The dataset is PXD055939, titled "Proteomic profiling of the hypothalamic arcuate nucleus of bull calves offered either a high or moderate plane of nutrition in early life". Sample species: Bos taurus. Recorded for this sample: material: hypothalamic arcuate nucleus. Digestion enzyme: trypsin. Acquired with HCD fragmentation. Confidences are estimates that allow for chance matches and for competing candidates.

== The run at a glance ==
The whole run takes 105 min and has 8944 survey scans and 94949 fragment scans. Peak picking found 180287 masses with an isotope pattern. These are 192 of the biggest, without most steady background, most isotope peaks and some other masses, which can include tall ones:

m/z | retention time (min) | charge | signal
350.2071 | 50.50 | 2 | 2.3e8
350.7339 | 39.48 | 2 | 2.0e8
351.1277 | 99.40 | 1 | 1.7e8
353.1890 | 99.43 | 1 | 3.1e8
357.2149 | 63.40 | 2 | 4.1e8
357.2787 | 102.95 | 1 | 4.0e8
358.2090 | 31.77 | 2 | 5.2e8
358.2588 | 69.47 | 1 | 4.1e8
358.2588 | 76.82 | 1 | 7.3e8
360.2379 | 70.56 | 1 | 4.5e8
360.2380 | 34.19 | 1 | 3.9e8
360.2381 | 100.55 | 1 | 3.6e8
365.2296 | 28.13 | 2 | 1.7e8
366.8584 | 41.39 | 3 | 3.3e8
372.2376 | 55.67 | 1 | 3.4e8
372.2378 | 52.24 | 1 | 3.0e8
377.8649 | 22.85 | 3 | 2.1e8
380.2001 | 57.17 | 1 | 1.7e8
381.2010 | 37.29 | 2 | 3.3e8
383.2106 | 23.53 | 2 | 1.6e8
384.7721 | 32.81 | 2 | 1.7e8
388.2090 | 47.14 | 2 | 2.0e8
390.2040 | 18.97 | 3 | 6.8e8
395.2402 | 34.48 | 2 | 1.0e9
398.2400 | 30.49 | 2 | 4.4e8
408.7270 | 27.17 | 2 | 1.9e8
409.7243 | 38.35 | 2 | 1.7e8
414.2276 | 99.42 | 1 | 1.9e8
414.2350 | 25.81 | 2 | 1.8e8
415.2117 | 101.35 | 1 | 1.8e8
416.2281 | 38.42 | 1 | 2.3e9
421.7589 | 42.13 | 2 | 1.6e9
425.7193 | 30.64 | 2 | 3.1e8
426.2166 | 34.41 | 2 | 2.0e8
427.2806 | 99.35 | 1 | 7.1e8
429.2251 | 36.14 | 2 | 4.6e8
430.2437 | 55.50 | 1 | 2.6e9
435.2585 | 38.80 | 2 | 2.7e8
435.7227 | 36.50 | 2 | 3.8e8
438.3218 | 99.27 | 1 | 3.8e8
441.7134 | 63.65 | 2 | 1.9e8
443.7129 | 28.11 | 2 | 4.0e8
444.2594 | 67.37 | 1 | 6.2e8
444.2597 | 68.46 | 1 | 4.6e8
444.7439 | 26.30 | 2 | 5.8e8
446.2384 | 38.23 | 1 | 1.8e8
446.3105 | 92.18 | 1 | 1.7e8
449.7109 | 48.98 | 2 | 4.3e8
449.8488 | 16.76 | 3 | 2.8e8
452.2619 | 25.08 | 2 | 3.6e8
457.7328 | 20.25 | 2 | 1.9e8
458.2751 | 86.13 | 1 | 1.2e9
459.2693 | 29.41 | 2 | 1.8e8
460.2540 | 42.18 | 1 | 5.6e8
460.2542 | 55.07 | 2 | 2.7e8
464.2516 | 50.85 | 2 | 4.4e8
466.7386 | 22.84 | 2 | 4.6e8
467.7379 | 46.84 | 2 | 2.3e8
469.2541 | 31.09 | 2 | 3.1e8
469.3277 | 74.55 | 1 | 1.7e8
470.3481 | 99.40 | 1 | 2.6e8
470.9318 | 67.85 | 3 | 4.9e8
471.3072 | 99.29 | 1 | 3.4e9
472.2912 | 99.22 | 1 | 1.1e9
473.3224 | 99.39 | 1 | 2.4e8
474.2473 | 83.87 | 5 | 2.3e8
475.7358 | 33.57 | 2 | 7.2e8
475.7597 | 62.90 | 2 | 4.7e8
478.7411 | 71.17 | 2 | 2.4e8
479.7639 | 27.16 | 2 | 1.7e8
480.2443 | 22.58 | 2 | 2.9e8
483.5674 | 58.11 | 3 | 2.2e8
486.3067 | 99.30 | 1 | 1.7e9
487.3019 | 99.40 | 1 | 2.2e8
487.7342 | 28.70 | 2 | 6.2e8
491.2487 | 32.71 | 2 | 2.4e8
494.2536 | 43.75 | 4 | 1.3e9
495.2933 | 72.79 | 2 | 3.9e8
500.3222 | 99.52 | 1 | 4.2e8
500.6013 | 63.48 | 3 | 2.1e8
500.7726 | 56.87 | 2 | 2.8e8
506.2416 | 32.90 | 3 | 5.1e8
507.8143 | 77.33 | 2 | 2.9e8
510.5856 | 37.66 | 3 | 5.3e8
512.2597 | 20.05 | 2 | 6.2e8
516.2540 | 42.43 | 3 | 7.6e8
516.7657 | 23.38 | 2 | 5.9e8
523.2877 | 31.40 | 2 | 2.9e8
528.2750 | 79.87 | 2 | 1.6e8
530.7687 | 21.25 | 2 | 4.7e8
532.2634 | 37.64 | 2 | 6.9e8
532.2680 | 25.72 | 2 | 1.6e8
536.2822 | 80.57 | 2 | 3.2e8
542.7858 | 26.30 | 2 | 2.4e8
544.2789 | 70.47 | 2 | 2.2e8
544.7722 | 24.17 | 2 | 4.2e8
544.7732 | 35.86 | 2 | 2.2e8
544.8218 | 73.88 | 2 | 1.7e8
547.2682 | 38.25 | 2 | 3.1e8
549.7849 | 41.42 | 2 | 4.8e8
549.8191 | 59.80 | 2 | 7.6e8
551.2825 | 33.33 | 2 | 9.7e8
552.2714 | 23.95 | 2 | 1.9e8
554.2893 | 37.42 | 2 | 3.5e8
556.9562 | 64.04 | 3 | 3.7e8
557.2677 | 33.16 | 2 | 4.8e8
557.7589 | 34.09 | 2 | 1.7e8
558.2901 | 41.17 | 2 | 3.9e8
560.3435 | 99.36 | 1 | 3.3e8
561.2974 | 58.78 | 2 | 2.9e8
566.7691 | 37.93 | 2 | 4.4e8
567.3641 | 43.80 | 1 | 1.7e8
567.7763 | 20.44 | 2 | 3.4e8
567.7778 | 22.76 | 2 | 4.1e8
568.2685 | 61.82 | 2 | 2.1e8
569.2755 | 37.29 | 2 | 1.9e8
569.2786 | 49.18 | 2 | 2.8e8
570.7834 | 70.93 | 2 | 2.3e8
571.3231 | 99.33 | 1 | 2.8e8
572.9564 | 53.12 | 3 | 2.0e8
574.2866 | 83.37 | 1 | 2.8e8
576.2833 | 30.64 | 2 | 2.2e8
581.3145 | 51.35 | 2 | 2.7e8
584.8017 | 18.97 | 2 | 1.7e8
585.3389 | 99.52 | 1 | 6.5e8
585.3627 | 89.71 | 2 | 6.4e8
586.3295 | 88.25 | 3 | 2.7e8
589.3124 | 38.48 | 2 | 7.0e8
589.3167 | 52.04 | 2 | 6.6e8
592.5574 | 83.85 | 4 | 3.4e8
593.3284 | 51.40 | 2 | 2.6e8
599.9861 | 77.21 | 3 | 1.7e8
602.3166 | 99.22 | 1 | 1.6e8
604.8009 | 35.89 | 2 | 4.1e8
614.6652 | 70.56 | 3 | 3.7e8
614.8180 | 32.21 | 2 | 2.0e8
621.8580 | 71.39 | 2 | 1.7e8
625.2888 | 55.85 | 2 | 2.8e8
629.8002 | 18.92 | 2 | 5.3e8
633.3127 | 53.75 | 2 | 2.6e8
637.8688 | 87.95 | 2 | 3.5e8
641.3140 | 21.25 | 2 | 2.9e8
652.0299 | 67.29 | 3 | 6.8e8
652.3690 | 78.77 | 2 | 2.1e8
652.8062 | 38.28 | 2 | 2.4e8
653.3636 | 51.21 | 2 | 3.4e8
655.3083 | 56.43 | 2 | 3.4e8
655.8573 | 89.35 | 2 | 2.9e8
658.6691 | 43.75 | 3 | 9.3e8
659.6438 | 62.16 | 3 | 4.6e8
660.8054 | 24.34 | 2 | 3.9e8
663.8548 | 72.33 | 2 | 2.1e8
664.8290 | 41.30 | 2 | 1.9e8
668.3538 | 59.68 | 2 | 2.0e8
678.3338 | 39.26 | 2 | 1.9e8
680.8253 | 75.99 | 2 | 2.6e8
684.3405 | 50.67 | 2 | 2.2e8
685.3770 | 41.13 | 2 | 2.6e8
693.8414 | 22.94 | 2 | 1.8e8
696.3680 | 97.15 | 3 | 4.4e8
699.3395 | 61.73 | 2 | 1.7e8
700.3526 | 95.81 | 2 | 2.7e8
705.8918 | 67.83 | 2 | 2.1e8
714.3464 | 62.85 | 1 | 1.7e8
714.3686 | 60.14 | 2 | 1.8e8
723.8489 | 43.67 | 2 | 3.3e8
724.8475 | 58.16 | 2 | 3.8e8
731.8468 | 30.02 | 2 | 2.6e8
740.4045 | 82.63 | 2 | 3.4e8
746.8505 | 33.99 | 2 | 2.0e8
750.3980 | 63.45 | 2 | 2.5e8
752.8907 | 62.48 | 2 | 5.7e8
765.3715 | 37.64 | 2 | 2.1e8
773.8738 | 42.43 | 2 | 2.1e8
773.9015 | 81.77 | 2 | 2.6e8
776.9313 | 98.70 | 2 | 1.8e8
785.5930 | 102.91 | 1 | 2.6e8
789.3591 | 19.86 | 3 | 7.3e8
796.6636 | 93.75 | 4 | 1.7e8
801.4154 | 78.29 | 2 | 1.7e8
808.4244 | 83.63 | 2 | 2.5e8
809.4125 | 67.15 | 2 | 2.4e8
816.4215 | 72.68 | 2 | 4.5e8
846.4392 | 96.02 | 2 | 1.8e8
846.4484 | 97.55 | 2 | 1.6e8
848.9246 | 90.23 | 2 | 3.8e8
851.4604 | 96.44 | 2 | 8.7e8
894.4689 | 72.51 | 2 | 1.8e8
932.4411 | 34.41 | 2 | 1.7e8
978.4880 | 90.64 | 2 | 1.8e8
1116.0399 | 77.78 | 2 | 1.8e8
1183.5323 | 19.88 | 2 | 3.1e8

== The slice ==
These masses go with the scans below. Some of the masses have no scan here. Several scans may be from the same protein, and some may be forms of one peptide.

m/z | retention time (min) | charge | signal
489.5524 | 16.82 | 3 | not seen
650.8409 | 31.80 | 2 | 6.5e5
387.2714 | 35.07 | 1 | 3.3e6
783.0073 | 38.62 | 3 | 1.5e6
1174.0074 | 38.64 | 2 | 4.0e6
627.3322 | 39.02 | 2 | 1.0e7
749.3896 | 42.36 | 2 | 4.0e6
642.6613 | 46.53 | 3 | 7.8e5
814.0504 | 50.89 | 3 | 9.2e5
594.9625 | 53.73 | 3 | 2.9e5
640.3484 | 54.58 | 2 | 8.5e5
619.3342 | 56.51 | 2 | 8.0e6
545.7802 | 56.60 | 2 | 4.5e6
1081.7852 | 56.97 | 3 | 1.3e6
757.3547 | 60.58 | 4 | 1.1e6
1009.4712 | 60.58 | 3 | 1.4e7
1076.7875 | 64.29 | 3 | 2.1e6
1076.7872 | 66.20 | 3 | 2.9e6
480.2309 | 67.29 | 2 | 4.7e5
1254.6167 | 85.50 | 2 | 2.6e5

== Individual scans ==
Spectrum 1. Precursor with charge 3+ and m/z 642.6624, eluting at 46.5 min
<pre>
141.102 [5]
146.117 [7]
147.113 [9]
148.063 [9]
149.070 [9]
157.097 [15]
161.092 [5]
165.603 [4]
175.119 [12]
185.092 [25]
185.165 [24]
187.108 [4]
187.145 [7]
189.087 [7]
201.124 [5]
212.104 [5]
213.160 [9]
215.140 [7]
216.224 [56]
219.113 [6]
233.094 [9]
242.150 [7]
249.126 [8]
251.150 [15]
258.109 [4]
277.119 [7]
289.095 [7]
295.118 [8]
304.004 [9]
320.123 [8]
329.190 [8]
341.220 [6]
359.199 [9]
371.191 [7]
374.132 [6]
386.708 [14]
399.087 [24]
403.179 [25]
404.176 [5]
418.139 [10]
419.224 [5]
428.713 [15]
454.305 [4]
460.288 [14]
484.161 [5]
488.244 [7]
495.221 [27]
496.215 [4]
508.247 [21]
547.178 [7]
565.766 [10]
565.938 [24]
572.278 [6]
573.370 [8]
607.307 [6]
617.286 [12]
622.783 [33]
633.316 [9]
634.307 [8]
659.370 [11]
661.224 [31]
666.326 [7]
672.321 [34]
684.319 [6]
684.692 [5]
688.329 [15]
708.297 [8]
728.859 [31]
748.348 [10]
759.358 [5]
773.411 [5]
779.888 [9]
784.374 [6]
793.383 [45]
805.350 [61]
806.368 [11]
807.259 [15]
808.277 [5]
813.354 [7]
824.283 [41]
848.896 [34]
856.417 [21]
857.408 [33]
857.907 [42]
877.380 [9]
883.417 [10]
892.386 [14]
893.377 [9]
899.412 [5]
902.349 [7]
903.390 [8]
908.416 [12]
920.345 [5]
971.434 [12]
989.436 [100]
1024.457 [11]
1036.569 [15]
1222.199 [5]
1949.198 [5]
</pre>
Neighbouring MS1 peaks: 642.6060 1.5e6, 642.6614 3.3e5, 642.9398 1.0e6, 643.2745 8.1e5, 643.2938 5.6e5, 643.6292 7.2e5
Best match: VLQELVNDGADDRPAGTR
Confidence: very strong
Fragment matches: 175.119 y1; 185.165 a2; 213.160 b2; 329.190 y6²⁺; 341.220 b3; 371.191 internal-LQE; 386.708 y7²⁺; 508.247 y10²⁺; 565.766 y11²⁺; 622.783 y12²⁺; 672.321 y13²⁺; 728.859 y14²⁺; 784.374 y15-H2O²⁺; 793.383 y15²⁺; 848.896 y16-NH3²⁺; 857.408 y16²⁺; 857.907 y16²⁺ isotope

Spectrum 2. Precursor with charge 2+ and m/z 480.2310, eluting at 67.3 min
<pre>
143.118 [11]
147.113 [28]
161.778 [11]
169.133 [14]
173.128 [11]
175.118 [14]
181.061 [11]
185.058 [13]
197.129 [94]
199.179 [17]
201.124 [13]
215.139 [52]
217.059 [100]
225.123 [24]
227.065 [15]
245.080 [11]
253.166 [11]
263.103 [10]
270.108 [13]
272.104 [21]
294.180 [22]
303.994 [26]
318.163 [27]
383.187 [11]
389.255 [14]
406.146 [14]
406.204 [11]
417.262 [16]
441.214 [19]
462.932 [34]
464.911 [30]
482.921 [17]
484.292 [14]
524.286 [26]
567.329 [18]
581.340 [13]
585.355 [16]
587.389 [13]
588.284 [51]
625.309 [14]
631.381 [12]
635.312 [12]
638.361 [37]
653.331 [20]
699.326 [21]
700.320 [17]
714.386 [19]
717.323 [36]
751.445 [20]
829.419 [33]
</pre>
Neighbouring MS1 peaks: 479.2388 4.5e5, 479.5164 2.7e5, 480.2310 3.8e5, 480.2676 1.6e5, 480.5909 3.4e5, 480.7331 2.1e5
Best match: ELEFM[Oxidation]FK
Confidence: very strong
Fragment matches: 147.113 y1; 215.139 a2; 225.123 b2-H2O; 294.180 y2; 441.214 y3; 524.286 y4-CH4SO; 588.284 y4; 653.331 y5-CH4SO; 717.323 y5

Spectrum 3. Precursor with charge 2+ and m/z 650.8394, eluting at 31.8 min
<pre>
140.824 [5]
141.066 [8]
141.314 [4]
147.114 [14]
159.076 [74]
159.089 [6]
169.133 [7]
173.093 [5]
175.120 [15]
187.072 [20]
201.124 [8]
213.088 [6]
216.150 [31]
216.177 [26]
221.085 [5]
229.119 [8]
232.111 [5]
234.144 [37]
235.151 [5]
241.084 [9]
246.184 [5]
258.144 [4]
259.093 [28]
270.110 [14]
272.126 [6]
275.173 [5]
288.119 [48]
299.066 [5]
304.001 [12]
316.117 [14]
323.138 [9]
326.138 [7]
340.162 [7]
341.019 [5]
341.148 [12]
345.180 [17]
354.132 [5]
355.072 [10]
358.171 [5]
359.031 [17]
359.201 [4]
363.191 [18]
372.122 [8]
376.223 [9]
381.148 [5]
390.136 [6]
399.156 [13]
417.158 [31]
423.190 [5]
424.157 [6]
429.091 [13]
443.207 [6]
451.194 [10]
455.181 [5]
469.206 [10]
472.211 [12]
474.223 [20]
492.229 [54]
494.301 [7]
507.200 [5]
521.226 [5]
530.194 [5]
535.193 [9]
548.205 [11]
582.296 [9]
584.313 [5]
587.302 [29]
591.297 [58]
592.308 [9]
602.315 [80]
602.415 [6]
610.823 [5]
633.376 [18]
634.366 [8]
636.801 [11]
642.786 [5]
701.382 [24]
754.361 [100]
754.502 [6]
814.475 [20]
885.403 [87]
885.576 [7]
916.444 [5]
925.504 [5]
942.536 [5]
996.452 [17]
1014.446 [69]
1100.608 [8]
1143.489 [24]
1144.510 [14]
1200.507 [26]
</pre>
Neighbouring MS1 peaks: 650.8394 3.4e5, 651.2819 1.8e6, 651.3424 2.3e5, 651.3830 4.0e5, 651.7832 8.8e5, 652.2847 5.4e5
Best match: EAGTQIVPETQK
Confidence: strong
Fragment matches: 147.114 y1; 173.093 a2; 258.144 y2-NH3; 275.173 y2; 341.148 b4-H2O; 359.201 y3-NH3; 376.223 y3; 469.206 b5-H2O; 582.296 b6-H2O; 584.313 y5-H2O; 602.315 y5; 701.382 y6; 814.475 y7; 925.504 y8-NH3; 942.536 y8; 1100.608 y10
Another precursor seems to contribute: TGEEMYVEESK (2+, m/z 651.28): 159.076 b2; 288.119 b3; 363.191 y3; 548.205 b5; 1143.489 y9

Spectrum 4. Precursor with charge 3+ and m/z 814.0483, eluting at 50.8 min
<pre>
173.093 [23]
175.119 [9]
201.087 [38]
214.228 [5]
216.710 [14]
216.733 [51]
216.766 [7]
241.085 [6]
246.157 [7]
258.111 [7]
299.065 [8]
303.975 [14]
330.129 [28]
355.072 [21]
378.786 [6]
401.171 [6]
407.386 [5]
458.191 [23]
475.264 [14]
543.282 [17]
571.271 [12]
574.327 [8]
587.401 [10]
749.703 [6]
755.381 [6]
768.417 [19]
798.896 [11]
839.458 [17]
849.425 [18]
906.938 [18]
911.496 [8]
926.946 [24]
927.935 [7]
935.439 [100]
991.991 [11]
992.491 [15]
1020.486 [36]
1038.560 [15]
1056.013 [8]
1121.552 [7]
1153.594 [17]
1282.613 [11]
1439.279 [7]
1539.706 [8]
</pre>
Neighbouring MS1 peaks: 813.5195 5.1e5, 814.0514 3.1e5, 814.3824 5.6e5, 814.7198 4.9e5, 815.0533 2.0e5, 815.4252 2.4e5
Best match: AEEAGIGDTSNLEDQAAGHVTQAR
Confidence: very strong
Fragment matches: 173.093 a2; 175.119 y1; 201.087 b2; 246.157 y2; 258.111 internal-EAG; 330.129 b3; 401.171 b4; 458.191 b5; 475.264 y4; 543.282 a6; 571.271 b6; 574.327 y5; 755.381 y14²⁺; 768.417 y7; 798.896 y15²⁺; 839.458 y8; 849.425 y16²⁺; 906.938 y17²⁺; 926.946 y18-NH3²⁺; 935.439 y18²⁺; 991.991 y19²⁺; 992.491 y19²⁺ isotope; 1020.486 y20²⁺; 1038.560 y10; 1056.013 y21²⁺; 1153.594 y11; 1282.613 y12

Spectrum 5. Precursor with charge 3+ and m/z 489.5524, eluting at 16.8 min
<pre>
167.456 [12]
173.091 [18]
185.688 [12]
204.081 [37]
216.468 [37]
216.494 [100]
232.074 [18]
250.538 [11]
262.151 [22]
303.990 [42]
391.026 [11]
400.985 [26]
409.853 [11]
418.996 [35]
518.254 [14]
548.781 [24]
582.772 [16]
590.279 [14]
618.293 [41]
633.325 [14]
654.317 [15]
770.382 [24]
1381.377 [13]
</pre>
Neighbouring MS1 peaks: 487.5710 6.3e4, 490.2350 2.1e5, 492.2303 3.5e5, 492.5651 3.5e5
Best match: C[Carbamidomethyl]AAEGAHHELESR
Confidence: very strong
Fragment matches: 204.081 a2; 232.074 b2; 262.151 y2; 518.254 y9²⁺; 582.772 y10²⁺; 618.293 y11²⁺; 633.325 y5; 770.382 y6

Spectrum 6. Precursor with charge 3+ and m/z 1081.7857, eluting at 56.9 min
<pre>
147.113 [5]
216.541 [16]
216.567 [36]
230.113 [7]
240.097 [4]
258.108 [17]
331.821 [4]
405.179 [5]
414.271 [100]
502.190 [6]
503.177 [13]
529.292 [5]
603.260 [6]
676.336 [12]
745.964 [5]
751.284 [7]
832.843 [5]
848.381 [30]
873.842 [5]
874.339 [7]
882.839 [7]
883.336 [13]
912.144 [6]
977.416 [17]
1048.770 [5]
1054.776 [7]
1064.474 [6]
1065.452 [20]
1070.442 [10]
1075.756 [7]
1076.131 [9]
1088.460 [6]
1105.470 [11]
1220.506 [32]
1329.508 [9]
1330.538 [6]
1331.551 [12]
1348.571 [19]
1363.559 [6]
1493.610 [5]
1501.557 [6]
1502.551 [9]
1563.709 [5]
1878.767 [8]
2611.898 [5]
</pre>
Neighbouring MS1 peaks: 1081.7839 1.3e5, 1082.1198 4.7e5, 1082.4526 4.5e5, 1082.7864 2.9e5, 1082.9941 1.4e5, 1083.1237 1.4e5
Best match: QEFDVM[Oxidation]EDHAQGDYTLQDQEGDM[Oxidation]DPGLK
Confidence: strong
Fragment matches: 147.113 y1; 230.113 a2; 240.097 b2-H2O; 258.108 b2; 405.179 b3; 414.271 y4; 502.190 b4-H2O; 503.177 b4-NH3; 529.292 y5; 676.336 y6; 751.284 b13-NH3²⁺; 848.381 y8; 882.839 b15-H2O²⁺; 883.336 b15-NH3²⁺; 977.416 y9; 1088.460 y10-NH3; 1105.470 y10; 1220.506 y11; 1329.508 b11-NH3; 1330.538 y12-H2O; 1331.551 y12-NH3; 1348.571 y12; 1493.610 y26²⁺; 1501.557 b13-NH3; 1502.551 b13-NH3 isotope; 1878.767 b16-NH3

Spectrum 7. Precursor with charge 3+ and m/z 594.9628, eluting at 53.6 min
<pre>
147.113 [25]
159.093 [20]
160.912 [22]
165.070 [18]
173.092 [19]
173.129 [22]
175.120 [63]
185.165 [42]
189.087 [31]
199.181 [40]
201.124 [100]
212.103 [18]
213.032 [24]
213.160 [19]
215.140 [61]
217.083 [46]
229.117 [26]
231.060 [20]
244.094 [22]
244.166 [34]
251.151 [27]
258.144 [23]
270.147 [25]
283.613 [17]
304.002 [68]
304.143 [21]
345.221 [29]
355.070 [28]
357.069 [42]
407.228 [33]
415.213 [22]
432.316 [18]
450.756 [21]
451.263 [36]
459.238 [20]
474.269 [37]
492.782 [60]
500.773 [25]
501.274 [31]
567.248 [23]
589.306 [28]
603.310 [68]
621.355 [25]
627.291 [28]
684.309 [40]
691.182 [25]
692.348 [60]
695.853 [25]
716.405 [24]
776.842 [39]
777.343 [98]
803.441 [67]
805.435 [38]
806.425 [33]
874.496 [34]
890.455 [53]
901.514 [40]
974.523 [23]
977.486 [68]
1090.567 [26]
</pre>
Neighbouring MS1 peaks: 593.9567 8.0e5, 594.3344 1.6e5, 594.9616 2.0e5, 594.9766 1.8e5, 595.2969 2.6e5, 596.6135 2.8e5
Best match: M[Oxidation]RPPEGYDTVTLYPK
Confidence: strong
Fragment matches: 147.113 y1; 244.166 y2; 304.143 b2; 407.228 y3; 621.355 y5; 627.291 b5; 684.309 b6
Another precursor seems to contribute: LHNQQALSSSIEEGLR (3+, m/z 594.64): 175.120 y1; 251.151 b2; 345.221 y3; 474.269 y4; 603.310 y5; 692.348 b6; 805.435 b7; 890.455 y8; 977.486 y9; 1090.567 y10

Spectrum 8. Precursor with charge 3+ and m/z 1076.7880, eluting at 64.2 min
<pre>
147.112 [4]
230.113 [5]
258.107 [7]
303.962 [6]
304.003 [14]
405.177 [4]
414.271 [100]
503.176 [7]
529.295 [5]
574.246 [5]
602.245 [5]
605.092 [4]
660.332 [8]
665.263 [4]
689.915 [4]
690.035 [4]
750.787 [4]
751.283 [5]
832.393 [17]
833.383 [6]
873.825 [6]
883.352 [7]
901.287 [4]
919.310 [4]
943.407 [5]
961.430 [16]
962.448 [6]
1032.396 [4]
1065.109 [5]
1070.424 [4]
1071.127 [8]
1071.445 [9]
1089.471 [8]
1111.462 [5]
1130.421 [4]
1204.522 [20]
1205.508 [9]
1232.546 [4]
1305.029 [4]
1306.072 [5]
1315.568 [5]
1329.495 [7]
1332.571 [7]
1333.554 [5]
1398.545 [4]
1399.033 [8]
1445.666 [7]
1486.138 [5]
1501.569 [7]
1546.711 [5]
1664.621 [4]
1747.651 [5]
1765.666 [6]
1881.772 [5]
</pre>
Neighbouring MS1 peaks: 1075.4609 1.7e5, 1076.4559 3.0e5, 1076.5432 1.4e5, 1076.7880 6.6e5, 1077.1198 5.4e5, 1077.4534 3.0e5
Best match: QEFDVM[Oxidation]EDHAQGDYTLQDQEGDMDPGLK isolated at M+1
Confidence: very strong
Fragment matches: 147.112 y1; 230.113 a2; 258.107 b2; 405.177 b3; 414.271 y4; 503.176 b4-NH3; 529.295 y5; 602.245 b5-NH3; 660.332 y6; 665.263 b11-NH3²⁺; 750.787 b13-H2O²⁺; 751.283 b13-NH3²⁺; 832.393 y8; 883.352 b15-NH3²⁺; 943.407 y9-H2O; 961.430 y9; 1089.471 y10; 1130.421 b9-NH3; 1204.522 y11; 1305.029 y23²⁺; 1315.568 y12-NH3; 1329.495 b11-NH3; 1332.571 y12; 1398.545 b24-H2O²⁺; 1399.033 b24-NH3²⁺; 1445.666 y13; 1501.569 b13-NH3; 1546.711 y14; 1664.621 b14-NH3; 1765.666 b15-NH3

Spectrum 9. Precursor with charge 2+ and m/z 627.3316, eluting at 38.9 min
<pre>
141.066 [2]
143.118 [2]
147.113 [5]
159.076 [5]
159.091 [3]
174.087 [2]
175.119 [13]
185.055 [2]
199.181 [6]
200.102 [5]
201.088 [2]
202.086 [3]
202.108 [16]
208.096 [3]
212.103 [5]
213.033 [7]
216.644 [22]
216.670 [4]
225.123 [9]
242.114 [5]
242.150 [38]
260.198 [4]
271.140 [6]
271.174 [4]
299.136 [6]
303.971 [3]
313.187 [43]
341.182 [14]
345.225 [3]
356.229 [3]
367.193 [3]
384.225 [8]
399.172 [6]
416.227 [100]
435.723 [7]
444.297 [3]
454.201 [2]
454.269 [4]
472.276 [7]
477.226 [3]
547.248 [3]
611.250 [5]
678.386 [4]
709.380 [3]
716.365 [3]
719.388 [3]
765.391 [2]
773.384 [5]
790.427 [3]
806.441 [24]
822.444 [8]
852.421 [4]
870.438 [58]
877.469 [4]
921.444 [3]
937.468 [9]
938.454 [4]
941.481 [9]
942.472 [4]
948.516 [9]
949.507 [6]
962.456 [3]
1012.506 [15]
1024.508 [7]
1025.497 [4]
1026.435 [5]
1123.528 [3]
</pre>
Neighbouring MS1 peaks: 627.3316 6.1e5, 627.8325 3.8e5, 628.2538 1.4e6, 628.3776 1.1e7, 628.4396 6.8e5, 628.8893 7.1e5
Best match: LQAAPGPM[Oxidation]PDLK
Confidence: very strong
Fragment matches: 147.113 y1; 225.123 b2-NH3; 242.150 b2; 260.198 y2; 271.140 internal-QAA; 313.187 b3; 356.229 a4; 367.193 b4-NH3; 384.225 b4; 399.172 internal-PGPM[Oxidation]; 435.723 y8²⁺; 454.269 y4-H2O; 472.276 y4; 611.250 internal-PGPM[Oxidation]PD; 716.365 y6; 773.384 y7; 806.441 y8-CH4SO; 852.421 y8-H2O; 870.438 y8; 941.481 y9; 948.516 y10-CH4SO; 1012.506 y10

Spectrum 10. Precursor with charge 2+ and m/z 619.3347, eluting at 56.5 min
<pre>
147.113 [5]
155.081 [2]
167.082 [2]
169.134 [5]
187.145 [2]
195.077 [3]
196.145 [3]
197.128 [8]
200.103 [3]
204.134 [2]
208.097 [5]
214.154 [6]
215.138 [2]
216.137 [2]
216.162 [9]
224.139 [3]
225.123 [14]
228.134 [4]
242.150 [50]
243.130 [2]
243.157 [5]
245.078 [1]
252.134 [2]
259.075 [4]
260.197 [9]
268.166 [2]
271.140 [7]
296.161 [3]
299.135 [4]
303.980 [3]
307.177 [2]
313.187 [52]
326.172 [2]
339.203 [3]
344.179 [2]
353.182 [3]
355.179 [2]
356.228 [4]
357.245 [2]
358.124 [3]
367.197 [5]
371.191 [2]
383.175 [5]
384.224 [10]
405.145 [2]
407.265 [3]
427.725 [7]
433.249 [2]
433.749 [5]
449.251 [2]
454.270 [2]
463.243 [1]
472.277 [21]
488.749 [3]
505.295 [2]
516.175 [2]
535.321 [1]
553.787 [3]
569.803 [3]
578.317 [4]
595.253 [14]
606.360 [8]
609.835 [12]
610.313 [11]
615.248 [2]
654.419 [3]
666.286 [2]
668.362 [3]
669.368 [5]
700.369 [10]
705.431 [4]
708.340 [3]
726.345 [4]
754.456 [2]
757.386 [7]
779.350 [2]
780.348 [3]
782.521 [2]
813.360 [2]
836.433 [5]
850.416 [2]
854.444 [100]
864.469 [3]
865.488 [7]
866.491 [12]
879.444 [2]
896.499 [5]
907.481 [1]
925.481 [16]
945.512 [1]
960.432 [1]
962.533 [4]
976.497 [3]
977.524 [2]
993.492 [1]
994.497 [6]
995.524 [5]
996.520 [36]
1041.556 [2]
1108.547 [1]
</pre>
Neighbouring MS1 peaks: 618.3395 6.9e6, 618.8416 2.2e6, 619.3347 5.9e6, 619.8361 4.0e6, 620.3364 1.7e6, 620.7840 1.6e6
Against scan 9, the neutral mass is about 15.99 Da lighter. Shared peaks include that scan's b2, b3, b4, y1, y2 and y4. Moved by the same mass, divided by the ion's charge: that scan's y6 to 700.369, y7 to 757.386, y8 to 854.444, y8²⁺ to 427.725, y9 to 925.481.
Best match: LQAAPGPMPDLK
Confidence: very strong
Fragment matches: 147.113 y1; 155.081 internal-PG; 200.103 internal-QA; 214.154 a2; 224.139 b2-H2O; 225.123 b2-NH3; 242.150 b2; 252.134 internal-PGP; 260.197 y2; 271.140 internal-QAA; 296.161 b3-NH3; 313.187 b3; 326.172 internal-PDL; 356.228 a4; 367.197 b4-NH3; 383.175 internal-PGPM; 384.224 b4; 427.725 y8²⁺; 454.270 y4-H2O; 463.243 y9²⁺; 472.277 y4; 553.787 y11-H2O²⁺; 595.253 internal-PGPMPD; 700.369 y6; 757.386 y7; 836.433 y8-H2O; 854.444 y8; 925.481 y9; 996.520 y10
Another precursor seems to contribute: QM[Oxidation]EQVAQFLK (2+, m/z 619.32): 405.145 b3; 407.265 y3; 535.321 y4; 606.360 y5; 705.431 y6; 962.533 y8

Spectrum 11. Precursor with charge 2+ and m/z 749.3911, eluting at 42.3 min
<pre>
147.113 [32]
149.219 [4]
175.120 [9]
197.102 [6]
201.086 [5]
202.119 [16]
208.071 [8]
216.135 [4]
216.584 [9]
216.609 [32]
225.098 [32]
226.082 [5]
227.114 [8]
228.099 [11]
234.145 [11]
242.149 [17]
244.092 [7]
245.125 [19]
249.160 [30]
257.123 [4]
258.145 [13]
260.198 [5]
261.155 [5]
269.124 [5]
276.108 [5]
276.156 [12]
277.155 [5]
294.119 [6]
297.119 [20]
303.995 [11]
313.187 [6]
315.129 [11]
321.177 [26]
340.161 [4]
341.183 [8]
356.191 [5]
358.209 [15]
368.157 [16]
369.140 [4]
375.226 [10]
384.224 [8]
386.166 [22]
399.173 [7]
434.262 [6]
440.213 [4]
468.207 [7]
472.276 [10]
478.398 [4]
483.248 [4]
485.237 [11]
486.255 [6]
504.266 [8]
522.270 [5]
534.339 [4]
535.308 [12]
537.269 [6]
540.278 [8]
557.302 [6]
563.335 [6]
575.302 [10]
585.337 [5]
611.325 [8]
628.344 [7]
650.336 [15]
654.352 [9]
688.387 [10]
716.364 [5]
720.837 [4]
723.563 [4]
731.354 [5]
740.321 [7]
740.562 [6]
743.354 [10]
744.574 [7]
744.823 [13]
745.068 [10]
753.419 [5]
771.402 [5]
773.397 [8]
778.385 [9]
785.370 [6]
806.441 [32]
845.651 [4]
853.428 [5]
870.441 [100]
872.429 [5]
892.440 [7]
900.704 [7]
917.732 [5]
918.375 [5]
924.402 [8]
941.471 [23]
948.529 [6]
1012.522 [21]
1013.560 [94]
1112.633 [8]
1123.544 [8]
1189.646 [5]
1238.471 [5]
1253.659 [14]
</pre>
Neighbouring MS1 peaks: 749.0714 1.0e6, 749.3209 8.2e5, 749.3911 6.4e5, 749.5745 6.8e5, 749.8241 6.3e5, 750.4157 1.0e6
Compared with scan 9, this peptide measures about 244.12 Da heavier. Recurring here: scan 9's y1, y2, y4, y6, y7, y8, y9 and y10. Moved by the same mass: that scan's b3 to 557.302 (b5 here), b4 to 628.344 (b6 here).
Best match: SR[Deamidated]LQAAPGPM[Oxidation]PDLK
Confidence: moderate
Other possibilities: SR[Deamidated]LQAAPGP[Oxidation]MPDLK (very weak)
Fragment matches under the best match: 147.113 y1; 227.114 b2-H2O; 228.099 b2-NH3; 245.125 b2; 260.198 y2; 313.187 internal-LQA; 341.183 b3-NH3; 358.209 b3; 375.226 y3; 384.224 internal-LQAA; 399.173 internal-PGPM[Oxidation]; 472.276 y4; 540.278 b5-NH3; 557.302 b5; 611.325 b6-NH3; 628.344 b6; 716.364 y6; 773.397 y7; 806.441 y8-CH4SO; 853.428 y8-NH3; 870.441 y8; 941.471 y9; 1012.522 y10; 1123.544 b11; 1253.659 y12

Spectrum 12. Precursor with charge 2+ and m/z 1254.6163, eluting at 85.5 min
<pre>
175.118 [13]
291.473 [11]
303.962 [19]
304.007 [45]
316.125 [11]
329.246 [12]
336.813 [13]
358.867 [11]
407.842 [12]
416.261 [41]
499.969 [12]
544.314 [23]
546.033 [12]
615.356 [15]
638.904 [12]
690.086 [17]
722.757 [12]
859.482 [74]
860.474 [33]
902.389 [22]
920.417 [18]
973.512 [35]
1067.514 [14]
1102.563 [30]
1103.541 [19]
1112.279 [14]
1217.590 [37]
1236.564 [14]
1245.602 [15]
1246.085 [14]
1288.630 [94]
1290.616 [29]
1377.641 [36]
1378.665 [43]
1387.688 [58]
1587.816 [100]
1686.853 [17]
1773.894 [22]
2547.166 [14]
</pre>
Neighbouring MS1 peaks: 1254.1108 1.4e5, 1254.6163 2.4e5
Best match: no reliable match

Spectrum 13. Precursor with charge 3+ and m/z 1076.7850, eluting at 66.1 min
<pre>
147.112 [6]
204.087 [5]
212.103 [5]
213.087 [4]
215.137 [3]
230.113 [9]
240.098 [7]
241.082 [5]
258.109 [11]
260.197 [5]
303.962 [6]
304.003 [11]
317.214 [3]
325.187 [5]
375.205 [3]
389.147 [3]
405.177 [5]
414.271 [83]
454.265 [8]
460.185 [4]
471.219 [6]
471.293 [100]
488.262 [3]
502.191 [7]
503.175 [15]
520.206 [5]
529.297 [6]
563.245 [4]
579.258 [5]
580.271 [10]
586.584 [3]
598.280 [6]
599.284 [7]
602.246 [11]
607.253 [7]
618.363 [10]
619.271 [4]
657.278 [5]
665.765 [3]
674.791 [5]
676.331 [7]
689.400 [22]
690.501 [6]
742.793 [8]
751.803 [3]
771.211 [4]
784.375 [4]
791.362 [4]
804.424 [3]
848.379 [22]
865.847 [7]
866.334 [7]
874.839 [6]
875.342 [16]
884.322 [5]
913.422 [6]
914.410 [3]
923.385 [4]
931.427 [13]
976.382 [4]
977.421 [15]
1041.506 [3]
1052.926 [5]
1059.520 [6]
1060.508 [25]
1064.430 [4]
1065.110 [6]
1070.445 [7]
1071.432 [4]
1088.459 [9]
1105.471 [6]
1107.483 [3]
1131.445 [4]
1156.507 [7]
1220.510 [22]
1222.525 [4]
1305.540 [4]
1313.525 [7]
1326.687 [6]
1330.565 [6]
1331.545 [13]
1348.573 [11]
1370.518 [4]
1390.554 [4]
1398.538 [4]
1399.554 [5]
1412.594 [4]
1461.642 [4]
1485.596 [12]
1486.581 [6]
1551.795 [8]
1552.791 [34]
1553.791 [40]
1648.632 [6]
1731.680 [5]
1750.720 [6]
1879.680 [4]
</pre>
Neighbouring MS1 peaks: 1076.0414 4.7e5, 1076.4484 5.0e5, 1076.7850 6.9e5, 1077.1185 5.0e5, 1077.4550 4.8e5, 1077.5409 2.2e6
Best match: QEFDVMEDHAQGDYTLQDQEGDM[Oxidation]DPGLK isolated at M+1
Confidence: strong
Fragment matches: 147.112 y1; 213.087 internal-DP; 215.137 internal-TL; 230.113 a2; 240.098 b2-H2O; 241.082 b2-NH3; 258.109 b2; 260.197 y2; 317.214 y3; 405.177 b3; 414.271 y4; 502.191 b4-H2O; 503.175 b4-NH3; 520.206 b4; 529.297 y5; 602.246 b5-NH3; 619.271 b5; 665.765 b11²⁺; 674.791 y12²⁺; 676.331 y6; 742.793 b13-H2O²⁺; 751.803 b13²⁺; 791.362 y7; 848.379 y8; 874.839 b15-H2O²⁺; 875.342 b15-NH3²⁺; 913.422 y9-CH4SO; 976.382 b8-H2O; 977.421 y9; 1052.926 b18-H2O²⁺; 1070.445 precursor-H2O³⁺; 1088.459 y10-NH3; 1105.471 y10; 1131.445 b9; 1156.507 y11-CH4SO; 1220.510 y11; 1313.525 b11-NH3; 1330.565 y12-H2O; 1331.545 y12-NH3; 1348.573 y12; 1370.518 b12-NH3; 1398.538 b24-H2O²⁺; 1461.642 y13; 1648.632 b14-NH3

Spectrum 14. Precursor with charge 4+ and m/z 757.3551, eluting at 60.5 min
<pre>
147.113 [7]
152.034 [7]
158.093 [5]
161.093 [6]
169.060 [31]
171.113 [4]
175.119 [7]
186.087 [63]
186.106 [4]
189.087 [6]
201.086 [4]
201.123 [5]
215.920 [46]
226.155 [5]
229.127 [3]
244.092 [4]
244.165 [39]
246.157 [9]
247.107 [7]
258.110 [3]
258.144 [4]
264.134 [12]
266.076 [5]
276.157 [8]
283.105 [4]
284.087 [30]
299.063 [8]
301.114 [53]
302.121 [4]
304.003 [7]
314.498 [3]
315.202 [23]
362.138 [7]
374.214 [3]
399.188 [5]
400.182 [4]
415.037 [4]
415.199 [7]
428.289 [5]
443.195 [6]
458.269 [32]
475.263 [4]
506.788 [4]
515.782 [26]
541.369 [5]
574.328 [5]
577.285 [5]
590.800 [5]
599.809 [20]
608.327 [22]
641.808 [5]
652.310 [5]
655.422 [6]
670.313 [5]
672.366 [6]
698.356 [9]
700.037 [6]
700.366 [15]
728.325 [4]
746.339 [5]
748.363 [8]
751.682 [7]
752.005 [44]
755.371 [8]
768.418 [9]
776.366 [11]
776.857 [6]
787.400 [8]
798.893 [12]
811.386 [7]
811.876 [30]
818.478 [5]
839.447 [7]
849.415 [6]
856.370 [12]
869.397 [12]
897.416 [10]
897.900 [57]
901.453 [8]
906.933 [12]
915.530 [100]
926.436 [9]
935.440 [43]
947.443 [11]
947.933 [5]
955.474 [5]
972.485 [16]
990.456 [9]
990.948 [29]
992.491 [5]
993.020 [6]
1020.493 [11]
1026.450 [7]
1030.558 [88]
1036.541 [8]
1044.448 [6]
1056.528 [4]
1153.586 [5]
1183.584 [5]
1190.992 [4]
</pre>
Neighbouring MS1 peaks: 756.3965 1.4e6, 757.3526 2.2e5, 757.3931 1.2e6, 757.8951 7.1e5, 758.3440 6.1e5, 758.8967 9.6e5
Against scan 4, this peptide measures about 586.27 Da heavier. Shared peaks include that scan's y8, y11, y14²⁺, y15²⁺, y16²⁺, y17²⁺, y18²⁺ and y20²⁺. Shifted by that mass: that scan's b5 to 1044.448 (b11 here).
Best match: STPTAEAEEAGIGDTSNLEDQAAGHVTQAR
Confidence: very strong
Fragment matches: 158.093 y1-NH3; 161.093 a2; 175.119 y1; 189.087 b2; 229.127 y2-NH3; 246.157 y2; 258.144 a3; 374.214 y3; 475.263 y4; 574.328 y5; 577.285 y11²⁺; 641.808 y12²⁺; 698.356 y13²⁺; 755.371 y14²⁺; 768.418 y7; 798.893 y15²⁺; 839.447 y8; 849.415 y16²⁺; 906.933 y17²⁺; 926.436 y18-H2O²⁺; 935.440 y18²⁺; 1020.493 y20²⁺; 1026.450 b11-H2O; 1044.448 b11; 1153.586 y11

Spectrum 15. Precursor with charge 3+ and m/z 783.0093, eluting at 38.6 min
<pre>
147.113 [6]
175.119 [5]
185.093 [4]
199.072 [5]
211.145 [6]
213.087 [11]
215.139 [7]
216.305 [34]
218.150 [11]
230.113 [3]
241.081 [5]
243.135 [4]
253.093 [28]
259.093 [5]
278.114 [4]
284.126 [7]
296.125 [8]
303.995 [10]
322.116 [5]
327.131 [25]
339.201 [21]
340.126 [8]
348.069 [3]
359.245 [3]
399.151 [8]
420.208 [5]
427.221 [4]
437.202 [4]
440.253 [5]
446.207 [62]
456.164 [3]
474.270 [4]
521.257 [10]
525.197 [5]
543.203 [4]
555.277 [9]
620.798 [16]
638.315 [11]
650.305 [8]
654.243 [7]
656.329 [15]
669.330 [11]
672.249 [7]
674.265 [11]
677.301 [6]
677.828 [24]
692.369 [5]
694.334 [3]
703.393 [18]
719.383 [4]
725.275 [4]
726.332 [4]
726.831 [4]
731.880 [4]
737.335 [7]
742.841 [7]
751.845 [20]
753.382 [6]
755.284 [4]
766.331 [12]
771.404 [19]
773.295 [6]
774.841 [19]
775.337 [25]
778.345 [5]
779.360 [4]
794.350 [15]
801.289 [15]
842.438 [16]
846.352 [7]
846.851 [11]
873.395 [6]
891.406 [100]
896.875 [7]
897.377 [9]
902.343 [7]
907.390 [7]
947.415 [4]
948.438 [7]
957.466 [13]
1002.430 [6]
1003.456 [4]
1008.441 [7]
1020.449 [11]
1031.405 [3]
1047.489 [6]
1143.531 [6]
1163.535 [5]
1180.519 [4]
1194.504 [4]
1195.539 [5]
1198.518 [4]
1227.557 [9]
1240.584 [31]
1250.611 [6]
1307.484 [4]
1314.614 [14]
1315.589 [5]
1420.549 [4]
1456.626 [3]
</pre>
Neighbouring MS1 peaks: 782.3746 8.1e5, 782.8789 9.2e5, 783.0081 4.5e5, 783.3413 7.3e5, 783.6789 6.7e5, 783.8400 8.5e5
Best match: ESPLQTPADDGSEEPGSETSDAK
Confidence: very strong
Fragment matches: 147.113 y1; 199.072 b2-H2O; 218.150 y2; 284.126 internal-PAD; 296.125 b3-H2O; 339.201 internal-PLQ; 399.151 internal-PADD; 420.208 y4; 427.221 b4; 437.202 y9-H2O²⁺; 440.253 internal-PLQT; 446.207 y9²⁺; 521.257 y5; 543.203 internal-PADDGS; 555.277 b5; 638.315 b6-H2O; 650.305 y6; 656.329 b6; 737.335 y7; 753.382 b7; 794.350 y8; 846.352 y17²⁺; 846.851 y17²⁺ isotope; 873.395 y9-H2O; 891.406 y9; 896.875 y18²⁺; 897.377 y18²⁺ isotope; 1002.430 y10-H2O; 1008.441 y20-H2O²⁺; 1020.449 y10; 1180.519 b12-H2O; 1198.518 b12; 1456.626 b14
Another precursor seems to contribute: DHSYQEEAAM[Oxidation]ELK (2+, m/z 783.84): 253.093 b2; 340.126 b3; 1031.405 b9; 1227.557 y10; 1307.484 b11

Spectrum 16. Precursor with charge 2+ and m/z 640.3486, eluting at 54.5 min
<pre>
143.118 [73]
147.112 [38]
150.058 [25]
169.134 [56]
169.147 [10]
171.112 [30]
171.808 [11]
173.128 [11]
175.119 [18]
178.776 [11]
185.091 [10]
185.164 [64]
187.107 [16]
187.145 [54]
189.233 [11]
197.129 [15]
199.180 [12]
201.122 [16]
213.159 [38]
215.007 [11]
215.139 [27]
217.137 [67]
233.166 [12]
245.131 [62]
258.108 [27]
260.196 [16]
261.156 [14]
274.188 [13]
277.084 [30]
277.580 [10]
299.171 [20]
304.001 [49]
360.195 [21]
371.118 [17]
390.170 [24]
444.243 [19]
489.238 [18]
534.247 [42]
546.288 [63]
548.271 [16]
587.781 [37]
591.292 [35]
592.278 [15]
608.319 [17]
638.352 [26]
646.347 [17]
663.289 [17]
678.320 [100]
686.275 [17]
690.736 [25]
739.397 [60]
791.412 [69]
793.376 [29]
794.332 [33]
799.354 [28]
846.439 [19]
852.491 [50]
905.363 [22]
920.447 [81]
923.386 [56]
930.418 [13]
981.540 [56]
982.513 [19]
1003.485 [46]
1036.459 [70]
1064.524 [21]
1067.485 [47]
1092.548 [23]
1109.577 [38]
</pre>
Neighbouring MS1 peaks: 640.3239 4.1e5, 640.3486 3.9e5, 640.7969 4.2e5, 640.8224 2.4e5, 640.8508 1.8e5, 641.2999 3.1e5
Best match: AVQELTNTYLK
Confidence: very strong
Fragment matches: 143.118 a2; 147.112 y1; 171.112 b2; 260.196 y2; 299.171 b3; 546.288 y9-H2O²⁺; 638.352 y5; 739.397 y6; 1092.548 y9-NH3; 1109.577 y9
Another precursor seems to contribute: LVM[Oxidation]ELSGEMVR (2+, m/z 640.32): 175.119 y1; 213.159 b2; 274.188 y2; 360.195 b3; 489.238 b4; 591.292 y5; 678.320 y6; 791.412 y7; 920.447 y8; 1067.485 y9

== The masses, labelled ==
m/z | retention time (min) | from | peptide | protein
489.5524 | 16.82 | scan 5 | C[Carbamidomethyl]AAEGAHHELESR | STRN4
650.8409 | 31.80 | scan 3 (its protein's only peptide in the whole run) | EAGTQIVPETQK | KANK3 (rests on one peptide)
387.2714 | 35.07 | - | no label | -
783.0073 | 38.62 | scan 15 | ESPLQTPADDGSEEPGSETSDAK | MAPT
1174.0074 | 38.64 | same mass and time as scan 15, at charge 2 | ESPLQTPADDGSEEPGSETSDAK | MAPT
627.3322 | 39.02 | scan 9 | LQAAPGPM[Oxidation]PDLK | MAPT
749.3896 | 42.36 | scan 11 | SR[Deamidated]LQAAPGPM[Oxidation]PDLK (site uncertain) | MAPT
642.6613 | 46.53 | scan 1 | VLQELVNDGADDRPAGTR | PDLIM3
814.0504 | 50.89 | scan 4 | AEEAGIGDTSNLEDQAAGHVTQAR | MAPT
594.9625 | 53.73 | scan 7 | M[Oxidation]RPPEGYDTVTLYPK | PDLIM3
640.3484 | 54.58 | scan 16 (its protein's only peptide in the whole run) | AVQELTNTYLK | NMT2 (rests on one peptide)
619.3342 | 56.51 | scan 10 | LQAAPGPMPDLK | MAPT
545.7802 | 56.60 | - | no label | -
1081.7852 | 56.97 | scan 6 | QEFDVM[Oxidation]EDHAQGDYTLQDQEGDM[Oxidation]DPGLK | MAPT
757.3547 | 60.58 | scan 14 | STPTAEAEEAGIGDTSNLEDQAAGHVTQAR | a variant or close relative of MAPT
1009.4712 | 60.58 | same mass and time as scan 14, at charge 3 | STPTAEAEEAGIGDTSNLEDQAAGHVTQAR | a variant or close relative of MAPT
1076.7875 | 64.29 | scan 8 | QEFDVM[Oxidation]EDHAQGDYTLQDQEGDMDPGLK isolated at M+1 | MAPT
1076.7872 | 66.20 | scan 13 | QEFDVMEDHAQGDYTLQDQEGDM[Oxidation]DPGLK isolated at M+1 | MAPT
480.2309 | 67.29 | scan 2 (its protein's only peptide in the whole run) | ELEFM[Oxidation]FK | CLEC2L (rests on one peptide)
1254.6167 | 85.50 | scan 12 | no label | -

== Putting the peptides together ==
- Scans 1 and 7: 2 peptides of PDZ and LIM domain protein 3 (PDLIM3, Q3SYZ8). These scans cover residues 207-224 and 301-315 of its 316 residues.
- Scans 4, 6, 8, 9, 10, 11, 13, 14 and 15: 6 peptides of Microtubule-associated protein tau (MAPT, P29172) or of its close relatives.